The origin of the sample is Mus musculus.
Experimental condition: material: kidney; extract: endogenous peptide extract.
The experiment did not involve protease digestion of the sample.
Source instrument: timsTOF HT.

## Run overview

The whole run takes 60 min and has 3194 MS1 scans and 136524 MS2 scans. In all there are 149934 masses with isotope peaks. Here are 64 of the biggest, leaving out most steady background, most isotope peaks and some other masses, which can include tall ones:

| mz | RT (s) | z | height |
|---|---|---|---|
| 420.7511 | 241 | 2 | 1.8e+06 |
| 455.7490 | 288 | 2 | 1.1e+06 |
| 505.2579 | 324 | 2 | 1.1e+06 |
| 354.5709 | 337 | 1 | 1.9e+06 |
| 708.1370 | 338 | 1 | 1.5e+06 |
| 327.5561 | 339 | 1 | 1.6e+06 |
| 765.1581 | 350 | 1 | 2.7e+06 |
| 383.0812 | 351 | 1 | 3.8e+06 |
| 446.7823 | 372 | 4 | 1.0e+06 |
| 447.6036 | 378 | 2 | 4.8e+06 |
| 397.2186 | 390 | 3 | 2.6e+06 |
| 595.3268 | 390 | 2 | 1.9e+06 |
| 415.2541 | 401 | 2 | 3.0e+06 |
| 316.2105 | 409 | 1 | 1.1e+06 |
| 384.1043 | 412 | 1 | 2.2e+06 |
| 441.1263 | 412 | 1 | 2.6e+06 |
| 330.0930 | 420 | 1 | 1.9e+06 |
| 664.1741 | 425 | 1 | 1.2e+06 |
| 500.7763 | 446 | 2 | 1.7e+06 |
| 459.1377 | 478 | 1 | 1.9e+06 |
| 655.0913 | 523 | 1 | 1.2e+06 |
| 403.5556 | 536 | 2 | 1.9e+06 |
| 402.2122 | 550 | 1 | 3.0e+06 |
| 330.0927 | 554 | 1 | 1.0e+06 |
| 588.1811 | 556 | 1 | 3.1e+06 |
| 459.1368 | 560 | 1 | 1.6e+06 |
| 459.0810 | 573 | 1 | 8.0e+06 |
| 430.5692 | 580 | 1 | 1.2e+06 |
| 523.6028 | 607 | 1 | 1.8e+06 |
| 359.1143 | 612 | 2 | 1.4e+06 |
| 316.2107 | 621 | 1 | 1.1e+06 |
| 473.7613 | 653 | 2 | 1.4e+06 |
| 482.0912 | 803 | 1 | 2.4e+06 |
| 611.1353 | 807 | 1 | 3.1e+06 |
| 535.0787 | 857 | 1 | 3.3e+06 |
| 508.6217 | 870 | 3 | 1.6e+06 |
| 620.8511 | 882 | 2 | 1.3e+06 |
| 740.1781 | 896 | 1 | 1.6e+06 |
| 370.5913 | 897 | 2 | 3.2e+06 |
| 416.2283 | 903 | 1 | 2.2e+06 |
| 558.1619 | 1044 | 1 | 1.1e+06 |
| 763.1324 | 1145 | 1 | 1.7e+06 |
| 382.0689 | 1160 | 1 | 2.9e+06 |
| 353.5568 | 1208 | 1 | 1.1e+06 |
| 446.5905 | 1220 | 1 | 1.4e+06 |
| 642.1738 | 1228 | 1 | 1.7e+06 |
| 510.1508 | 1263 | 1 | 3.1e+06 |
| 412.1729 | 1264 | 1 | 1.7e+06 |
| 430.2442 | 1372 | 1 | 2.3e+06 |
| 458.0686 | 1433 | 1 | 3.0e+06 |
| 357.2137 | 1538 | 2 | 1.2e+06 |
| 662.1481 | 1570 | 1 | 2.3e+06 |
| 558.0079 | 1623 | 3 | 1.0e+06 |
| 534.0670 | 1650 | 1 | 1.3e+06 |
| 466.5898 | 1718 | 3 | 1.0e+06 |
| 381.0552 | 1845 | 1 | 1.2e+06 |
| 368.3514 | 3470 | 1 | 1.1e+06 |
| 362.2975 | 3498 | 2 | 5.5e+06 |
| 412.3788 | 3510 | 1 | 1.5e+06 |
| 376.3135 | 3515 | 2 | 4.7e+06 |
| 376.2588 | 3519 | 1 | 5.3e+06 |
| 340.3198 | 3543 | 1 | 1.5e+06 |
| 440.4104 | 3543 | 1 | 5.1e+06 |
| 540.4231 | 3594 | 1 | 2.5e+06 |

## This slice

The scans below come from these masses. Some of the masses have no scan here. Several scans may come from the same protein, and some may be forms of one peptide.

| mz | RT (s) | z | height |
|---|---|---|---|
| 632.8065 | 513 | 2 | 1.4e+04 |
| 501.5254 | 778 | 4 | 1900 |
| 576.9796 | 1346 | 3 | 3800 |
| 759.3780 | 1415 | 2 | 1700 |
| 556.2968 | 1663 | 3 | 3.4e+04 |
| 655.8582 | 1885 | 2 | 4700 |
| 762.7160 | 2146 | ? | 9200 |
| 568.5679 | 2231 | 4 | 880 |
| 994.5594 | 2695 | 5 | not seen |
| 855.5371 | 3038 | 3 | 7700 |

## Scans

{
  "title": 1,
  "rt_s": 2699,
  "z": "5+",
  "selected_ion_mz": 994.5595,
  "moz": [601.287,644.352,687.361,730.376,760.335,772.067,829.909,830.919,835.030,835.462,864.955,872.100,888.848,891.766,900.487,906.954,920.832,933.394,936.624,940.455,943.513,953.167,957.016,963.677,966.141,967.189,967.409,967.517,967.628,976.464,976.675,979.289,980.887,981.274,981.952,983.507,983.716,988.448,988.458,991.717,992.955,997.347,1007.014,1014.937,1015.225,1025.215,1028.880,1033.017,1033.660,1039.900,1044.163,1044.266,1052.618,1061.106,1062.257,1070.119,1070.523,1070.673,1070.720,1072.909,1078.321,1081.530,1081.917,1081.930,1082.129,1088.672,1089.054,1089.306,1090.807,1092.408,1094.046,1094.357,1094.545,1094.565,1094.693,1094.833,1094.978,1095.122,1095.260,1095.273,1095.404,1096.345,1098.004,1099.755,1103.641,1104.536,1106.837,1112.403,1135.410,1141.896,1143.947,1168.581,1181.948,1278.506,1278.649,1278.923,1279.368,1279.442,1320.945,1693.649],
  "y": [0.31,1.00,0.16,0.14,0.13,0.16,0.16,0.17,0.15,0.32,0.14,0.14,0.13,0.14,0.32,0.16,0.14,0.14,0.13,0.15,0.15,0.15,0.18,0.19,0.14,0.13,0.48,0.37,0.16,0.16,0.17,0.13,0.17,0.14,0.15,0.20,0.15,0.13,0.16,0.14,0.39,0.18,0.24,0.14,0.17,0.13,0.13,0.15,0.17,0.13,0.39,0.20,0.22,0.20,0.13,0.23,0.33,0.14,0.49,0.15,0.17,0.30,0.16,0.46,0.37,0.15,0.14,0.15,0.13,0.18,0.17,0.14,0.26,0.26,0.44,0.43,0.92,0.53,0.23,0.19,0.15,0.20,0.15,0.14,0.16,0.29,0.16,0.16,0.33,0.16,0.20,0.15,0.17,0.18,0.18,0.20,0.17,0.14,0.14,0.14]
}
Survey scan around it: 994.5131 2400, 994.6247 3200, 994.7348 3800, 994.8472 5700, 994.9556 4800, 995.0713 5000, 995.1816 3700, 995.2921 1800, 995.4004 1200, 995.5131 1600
Top hit: no reliable match

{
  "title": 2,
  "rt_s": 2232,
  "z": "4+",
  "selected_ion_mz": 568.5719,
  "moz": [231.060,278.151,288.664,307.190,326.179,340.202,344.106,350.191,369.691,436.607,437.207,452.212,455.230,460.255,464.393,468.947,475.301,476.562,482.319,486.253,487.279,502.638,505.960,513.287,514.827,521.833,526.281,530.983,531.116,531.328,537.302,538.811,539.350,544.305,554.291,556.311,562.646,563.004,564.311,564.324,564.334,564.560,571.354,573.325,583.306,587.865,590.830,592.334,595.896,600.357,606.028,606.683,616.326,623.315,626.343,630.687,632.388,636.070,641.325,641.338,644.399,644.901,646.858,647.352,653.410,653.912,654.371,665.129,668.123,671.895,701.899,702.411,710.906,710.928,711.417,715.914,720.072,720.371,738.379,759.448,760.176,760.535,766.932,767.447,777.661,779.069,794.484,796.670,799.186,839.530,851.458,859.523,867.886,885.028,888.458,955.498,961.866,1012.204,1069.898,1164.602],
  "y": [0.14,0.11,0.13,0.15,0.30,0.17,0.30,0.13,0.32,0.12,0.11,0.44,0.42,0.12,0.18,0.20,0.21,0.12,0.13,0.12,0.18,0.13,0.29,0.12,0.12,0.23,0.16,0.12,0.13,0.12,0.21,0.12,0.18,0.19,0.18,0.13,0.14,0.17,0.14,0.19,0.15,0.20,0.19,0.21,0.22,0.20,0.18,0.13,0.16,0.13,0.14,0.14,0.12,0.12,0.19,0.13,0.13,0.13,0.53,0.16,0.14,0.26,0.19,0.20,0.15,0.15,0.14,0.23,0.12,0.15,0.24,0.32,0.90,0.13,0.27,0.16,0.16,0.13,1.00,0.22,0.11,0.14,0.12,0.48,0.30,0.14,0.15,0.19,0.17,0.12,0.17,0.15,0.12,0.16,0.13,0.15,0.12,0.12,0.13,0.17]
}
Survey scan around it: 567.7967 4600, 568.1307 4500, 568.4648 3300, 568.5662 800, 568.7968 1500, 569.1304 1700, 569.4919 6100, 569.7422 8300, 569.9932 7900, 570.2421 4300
Top hit: [+42.0106]-ADDLKRFLYKKLPSVEGLH, probability 99%
Peak identities: 326.179 [y3+]; 344.106 [b3+]; 369.691 [y7++]; 437.207 [y4-H2O+]; 455.230 [y4+]; 544.305 [b13+++]; 554.291 [y5+]; 563.004 [y14+++]; 564.311 [precursor-NH3++++]; 564.560 [precursor-NH3++++ isotope]; 573.325 [b14+++]; 583.306 [int(PSVEGL)]; 623.315 [y6-H2O+]; 641.325 [y6+]; 646.858 [b10++]; 701.899 [b11-H2O++]; 710.906 [b11++]; 720.072 [y18+++]; 720.371 [y7-H2O+]; 738.379 [y7+]; 767.447 [b12++]; 851.458 [y8+]; 888.458 [b7+]; 1164.602 [b9+]

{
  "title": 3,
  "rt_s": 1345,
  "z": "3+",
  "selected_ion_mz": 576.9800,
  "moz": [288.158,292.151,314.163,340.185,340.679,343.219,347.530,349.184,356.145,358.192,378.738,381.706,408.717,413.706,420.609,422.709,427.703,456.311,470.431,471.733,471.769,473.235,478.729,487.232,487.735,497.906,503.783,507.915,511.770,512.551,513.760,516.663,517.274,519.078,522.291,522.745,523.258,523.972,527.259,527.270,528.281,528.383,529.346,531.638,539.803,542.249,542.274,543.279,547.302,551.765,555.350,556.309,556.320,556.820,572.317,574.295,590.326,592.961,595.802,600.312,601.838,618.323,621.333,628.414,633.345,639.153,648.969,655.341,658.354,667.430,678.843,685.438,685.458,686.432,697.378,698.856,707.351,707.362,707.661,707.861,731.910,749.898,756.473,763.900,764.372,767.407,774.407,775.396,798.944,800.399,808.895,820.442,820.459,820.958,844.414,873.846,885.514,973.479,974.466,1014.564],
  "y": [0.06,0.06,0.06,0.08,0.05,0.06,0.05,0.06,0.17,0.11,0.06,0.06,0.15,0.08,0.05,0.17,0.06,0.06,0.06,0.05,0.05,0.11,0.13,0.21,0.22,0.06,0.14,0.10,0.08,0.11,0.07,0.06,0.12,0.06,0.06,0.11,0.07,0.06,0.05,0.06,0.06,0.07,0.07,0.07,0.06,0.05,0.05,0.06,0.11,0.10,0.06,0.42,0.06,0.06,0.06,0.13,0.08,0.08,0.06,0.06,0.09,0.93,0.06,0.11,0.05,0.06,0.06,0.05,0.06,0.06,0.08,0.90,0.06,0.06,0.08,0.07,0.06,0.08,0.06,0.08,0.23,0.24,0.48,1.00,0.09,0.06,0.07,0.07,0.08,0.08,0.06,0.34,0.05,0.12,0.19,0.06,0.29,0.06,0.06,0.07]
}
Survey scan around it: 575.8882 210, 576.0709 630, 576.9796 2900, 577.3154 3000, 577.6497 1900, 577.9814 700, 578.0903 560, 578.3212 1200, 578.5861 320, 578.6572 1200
Top hit: ATRTSTPEEAGVRGLLA, probability 99%
Peak identities: 343.219 [y7++]; 349.184 [b7-H2O++]; 356.145 [int(PEE)]; 358.192 [b7++]; 378.738 [y8++]; 413.706 [b8-H2O++]; 422.709 [b8++]; 478.729 [b9-NH3++]; 487.232 [b9++]; 487.735 [b9++ isotope]; 517.274 [b5+]; 522.745 [b10++]; 529.346 [y5+]; 542.249 [b11-H2O++]; 547.302 [y11-H2O++]; 556.309 [y11++]; 590.326 [a6+]; 600.312 [b6-H2O+]; 618.323 [b6+]; 628.414 [y6+]; 678.843 [b13++]; 685.438 [y7+]; 698.856 [b14-NH3++]; 707.362 [b14++]; 707.861 [b14++ isotope]; 756.473 [y8+]; 763.900 [b15++]; 820.442 [b16++]; 844.414 [b8+]; 885.514 [y9+]; 1014.564 [y10+]

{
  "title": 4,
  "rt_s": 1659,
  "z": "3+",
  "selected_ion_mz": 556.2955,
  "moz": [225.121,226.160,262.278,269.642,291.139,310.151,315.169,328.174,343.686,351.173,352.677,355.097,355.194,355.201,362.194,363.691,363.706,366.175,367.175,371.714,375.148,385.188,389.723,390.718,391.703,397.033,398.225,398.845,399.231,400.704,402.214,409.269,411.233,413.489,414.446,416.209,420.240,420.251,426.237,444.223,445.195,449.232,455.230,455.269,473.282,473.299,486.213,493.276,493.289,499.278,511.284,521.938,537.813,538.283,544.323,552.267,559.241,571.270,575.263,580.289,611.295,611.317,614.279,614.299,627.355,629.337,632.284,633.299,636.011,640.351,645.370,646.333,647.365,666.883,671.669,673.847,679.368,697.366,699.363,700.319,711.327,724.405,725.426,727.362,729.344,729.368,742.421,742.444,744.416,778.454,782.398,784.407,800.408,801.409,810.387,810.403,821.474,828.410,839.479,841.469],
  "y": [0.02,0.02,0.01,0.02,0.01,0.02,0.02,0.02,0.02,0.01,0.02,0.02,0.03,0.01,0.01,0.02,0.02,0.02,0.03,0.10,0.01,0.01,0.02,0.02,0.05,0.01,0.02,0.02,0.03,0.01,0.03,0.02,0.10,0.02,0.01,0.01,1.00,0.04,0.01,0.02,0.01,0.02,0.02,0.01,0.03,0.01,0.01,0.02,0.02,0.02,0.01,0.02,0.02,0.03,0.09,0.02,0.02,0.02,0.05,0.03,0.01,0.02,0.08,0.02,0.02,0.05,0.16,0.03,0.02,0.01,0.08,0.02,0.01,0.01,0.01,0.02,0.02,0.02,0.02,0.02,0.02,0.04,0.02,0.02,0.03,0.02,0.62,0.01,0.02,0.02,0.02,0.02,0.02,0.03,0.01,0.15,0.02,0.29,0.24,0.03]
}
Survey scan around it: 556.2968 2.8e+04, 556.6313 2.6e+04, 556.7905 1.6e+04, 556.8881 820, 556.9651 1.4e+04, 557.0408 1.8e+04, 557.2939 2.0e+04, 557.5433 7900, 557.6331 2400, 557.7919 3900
Top hit: EKWMGPVPPTANARL, probability 99%
Peak identities: 371.714 [y7++]; 375.148 [int(WMG)]; 385.188 [int(MGPV)]; 411.233 [y8-H2O++]; 420.240 [y8++]; 444.223 [b3+]; 455.269 [y4-H2O+]; 473.282 [y4+]; 537.813 [y11-H2O++]; 544.323 [y5+]; 575.263 [b4+]; 614.279 [b5-H2O+]; 627.355 [y6-H2O+]; 632.284 [b5+]; 645.370 [y6+]; 711.327 [b6-H2O+]; 724.405 [y7-H2O+]; 729.344 [b6+]; 742.421 [y7+]; 800.408 [a7+]; 810.403 [b7-H2O+]; 821.474 [y8-H2O+]; 828.410 [b7+]; 839.479 [y8+]

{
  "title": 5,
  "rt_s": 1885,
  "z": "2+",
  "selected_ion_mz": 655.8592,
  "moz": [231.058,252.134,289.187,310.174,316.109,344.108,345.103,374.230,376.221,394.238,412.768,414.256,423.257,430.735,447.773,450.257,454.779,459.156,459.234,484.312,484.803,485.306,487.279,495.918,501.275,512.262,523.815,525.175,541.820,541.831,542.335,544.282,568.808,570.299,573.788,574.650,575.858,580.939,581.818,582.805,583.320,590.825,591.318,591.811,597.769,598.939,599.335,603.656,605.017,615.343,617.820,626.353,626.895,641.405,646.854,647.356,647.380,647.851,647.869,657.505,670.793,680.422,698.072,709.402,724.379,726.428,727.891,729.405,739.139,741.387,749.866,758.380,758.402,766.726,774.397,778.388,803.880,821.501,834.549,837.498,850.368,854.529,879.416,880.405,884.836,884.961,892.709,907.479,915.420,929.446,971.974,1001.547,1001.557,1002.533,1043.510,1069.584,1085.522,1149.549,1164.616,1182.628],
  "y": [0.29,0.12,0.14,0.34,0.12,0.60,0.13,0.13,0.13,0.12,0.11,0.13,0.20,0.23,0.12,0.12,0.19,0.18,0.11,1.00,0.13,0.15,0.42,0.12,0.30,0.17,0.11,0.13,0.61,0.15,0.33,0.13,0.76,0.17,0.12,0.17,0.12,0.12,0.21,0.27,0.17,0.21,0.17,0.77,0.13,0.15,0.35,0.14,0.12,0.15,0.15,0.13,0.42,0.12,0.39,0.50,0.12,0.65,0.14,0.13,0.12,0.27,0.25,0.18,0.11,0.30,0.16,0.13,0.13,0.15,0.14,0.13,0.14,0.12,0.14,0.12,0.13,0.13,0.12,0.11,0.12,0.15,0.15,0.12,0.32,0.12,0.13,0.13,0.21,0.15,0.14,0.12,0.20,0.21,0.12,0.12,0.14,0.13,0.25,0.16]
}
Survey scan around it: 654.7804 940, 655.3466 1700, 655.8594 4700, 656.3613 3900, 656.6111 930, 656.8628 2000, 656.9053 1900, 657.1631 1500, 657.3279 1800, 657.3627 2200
Top hit: [+42.0106]-ADDLKRFLYK, probability 99%
Peak identities: 310.174 [y2+]; 316.109 [a3+]; 344.108 [b3+]; 423.257 [y3+]; 484.312 [y7++]; 501.275 [b8++]; 541.820 [y8++]; 582.805 [b9++]; 590.825 [y9-NH3++]; 599.335 [y9++]; 646.854 [precursor-H2O++]; 647.356 [precursor-NH3++]; 709.402 [y5-NH3+]; 726.428 [y5+]; 741.387 [b6+]; 837.498 [y6-NH3+]; 854.529 [y6+]; 1001.547 [b8+]; 1164.616 [b9+]

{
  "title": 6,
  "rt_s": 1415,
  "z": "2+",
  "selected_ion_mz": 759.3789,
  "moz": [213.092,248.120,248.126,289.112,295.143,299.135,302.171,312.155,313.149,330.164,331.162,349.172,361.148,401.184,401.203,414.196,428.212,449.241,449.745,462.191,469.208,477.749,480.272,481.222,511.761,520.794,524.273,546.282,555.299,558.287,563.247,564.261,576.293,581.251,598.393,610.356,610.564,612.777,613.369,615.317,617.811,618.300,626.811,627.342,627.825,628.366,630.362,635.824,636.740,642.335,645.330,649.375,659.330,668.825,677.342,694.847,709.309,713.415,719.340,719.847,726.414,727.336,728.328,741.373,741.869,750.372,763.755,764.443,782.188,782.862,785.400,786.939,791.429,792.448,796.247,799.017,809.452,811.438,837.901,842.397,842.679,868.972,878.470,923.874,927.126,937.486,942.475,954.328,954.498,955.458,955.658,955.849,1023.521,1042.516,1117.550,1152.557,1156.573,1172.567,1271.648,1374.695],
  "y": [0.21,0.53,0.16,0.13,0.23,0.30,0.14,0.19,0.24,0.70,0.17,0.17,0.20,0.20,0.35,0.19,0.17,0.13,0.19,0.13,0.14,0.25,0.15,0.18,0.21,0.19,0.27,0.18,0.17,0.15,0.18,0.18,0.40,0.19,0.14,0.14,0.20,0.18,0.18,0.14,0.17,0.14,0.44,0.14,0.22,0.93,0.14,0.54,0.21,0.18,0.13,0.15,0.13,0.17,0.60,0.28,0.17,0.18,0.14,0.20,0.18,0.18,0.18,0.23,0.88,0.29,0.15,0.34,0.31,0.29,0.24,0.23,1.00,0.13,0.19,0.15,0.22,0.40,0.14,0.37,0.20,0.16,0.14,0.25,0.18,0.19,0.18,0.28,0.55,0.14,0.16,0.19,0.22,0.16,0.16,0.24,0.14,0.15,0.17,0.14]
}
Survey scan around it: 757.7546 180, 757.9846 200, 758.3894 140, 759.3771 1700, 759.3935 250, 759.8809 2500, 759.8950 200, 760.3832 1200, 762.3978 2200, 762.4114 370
Top hit: [+42.0106]-TSVAKVYYSQTTQ, probability 99%
Peak identities: 248.126 [y2+]; 302.171 [a3+]; 312.155 [b3-H2O+]; 330.164 [b3+]; 331.162 [y3-H2O+]; 349.172 [y3+]; 401.203 [b4+]; 477.749 [b8++]; 564.261 [y5+]; 576.293 [b10-H2O++]; 610.356 [b6-H2O+]; 626.811 [b11-H2O++]; 628.366 [b6+]; 635.824 [b11++]; 677.342 [b12-H2O++]; 709.309 [y6-H2O+]; 727.336 [y6+]; 750.372 [precursor-H2O++]; 791.429 [b7+]; 954.498 [b8+]; 1023.521 [b9-H2O+]; 1117.550 [y9+]; 1152.557 [b10-NH3+]; 1374.695 [y12+]

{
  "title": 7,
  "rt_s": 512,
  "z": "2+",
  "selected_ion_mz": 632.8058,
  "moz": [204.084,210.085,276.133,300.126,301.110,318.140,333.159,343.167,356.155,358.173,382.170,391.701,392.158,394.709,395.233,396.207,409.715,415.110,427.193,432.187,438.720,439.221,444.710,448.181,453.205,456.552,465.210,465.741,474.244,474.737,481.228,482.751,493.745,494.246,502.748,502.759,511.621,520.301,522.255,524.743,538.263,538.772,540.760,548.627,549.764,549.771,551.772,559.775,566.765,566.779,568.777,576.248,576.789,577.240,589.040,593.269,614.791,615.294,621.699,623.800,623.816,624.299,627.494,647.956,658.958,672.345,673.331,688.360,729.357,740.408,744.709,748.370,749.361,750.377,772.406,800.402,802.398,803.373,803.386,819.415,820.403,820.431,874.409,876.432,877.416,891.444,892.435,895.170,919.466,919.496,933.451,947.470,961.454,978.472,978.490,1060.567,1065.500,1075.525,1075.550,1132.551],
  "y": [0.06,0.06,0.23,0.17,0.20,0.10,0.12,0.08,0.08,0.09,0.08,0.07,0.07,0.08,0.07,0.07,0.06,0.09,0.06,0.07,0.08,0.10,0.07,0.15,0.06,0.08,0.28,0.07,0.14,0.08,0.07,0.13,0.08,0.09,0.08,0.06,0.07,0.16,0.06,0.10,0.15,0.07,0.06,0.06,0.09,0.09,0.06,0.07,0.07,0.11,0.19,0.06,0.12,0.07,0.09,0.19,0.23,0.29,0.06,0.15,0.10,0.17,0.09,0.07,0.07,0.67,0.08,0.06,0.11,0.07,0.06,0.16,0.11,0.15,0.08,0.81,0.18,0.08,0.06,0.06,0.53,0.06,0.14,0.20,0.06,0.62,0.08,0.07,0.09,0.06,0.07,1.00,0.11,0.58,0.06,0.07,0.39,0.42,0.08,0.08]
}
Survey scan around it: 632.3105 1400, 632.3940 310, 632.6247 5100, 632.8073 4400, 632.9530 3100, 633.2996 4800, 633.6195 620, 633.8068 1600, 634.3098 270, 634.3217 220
Top hit: GAASSAARGAFQGN, probability 99%
Peak identities: 276.133 [int(FQ)]; 301.110 [y3-NH3+]; 318.140 [y3+]; 333.159 [int(FQG)]; 356.155 [b5-H2O+]; 391.701 [b10-H2O++]; 427.193 [b6-H2O+]; 448.181 [y4-NH3+]; 465.210 [y4+]; 474.244 [b11++]; 481.228 [y10-NH3++]; 524.743 [y11-NH3++]; 538.263 [b12++]; 559.775 [y12-H2O++]; 566.779 [b13++]; 568.777 [y12++]; 576.248 [y6-NH3+]; 593.269 [y6+]; 623.800 [precursor-H2O++]; 624.299 [precursor-NH3++]; 672.345 [b8+]; 729.357 [b9+]; 749.361 [y7+]; 772.406 [a10+]; 800.402 [b10+]; 803.386 [y8-NH3+]; 820.403 [y8+]; 874.409 [y9-NH3+]; 891.444 [y9+]; 947.470 [b11+]; 961.454 [y10-NH3+]; 978.472 [y10+]; 1065.500 [y11+]; 1075.525 [b12+]; 1132.551 [b13+]

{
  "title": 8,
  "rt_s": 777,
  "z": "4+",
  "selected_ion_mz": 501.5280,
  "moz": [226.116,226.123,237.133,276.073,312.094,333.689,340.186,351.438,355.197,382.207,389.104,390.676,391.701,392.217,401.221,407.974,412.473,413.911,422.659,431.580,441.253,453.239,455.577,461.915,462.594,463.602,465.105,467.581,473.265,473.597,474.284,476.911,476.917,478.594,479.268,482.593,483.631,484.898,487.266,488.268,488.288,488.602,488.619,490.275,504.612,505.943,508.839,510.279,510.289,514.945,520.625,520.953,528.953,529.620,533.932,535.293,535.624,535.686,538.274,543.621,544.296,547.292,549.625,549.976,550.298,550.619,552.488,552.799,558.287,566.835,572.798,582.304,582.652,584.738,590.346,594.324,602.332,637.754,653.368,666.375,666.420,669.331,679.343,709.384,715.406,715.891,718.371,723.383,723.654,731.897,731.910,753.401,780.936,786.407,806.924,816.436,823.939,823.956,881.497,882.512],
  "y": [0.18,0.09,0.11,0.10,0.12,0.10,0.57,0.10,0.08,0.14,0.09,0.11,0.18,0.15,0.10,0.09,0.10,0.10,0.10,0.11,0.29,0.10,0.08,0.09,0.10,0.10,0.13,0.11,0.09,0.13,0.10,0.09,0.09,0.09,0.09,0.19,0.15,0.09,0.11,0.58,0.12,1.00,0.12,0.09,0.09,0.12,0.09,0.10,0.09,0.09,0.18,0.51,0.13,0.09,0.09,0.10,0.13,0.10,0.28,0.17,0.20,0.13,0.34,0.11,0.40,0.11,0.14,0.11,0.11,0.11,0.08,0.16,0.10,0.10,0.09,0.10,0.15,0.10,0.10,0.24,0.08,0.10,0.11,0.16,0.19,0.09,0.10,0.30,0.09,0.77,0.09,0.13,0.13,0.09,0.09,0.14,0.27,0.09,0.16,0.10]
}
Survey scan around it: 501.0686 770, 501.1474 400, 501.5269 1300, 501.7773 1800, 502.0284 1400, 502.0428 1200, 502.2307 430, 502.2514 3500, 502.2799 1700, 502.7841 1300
Top hit: RFSFKSKPKANGNPSPQL, probability 90%
Peak identities: 333.689 [b5++]; 340.186 [y3-NH3+]; 441.253 [b7++]; 488.268 [b13+++]; 488.602 [b13+++ isotope]; 510.279 [a4+]; 538.274 [b4+]; 549.625 [b15+++]; 666.375 [b5+]; 723.383 [b13-NH3++]; 731.897 [b13++]; 753.401 [b6+]; 823.939 [b15++]; 881.497 [b7+]

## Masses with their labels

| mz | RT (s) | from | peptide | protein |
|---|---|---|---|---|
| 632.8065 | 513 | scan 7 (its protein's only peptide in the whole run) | GAASSAARGAFQGN | Scamp2 (rests on one peptide) |
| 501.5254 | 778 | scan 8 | RFSFKSKPKANGNPSPQL | C2cd2l |
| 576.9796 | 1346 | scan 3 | ATRTSTPEEAGVRGLLA | C2cd2l |
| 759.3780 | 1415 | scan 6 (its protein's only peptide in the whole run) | [+42.0106]-TSVAKVYYSQTTQ | Kcnj10 (rests on one peptide) |
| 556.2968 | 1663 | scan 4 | EKWMGPVPPTANARL | Gstk1 |
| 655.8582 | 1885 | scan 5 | [+42.0106]-ADDLKRFLYK | Lamtor3 |
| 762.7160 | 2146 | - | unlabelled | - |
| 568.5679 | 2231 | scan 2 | [+42.0106]-ADDLKRFLYKKLPSVEGLH | Lamtor3 |
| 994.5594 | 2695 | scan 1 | unlabelled | - |
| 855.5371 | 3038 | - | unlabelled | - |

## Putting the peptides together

- Scans 2 and 5: 2 peptides of Ragulator complex protein LAMTOR3 (Lamtor3, O88653). These scans cover residues 2-20 of its 124 residues.
- Scans 3 and 8: 2 peptides of Phospholipid transfer protein C2CD2L (C2cd2l, Q80X80). These scans cover residues 74-90 and 689-706 of its 706 residues.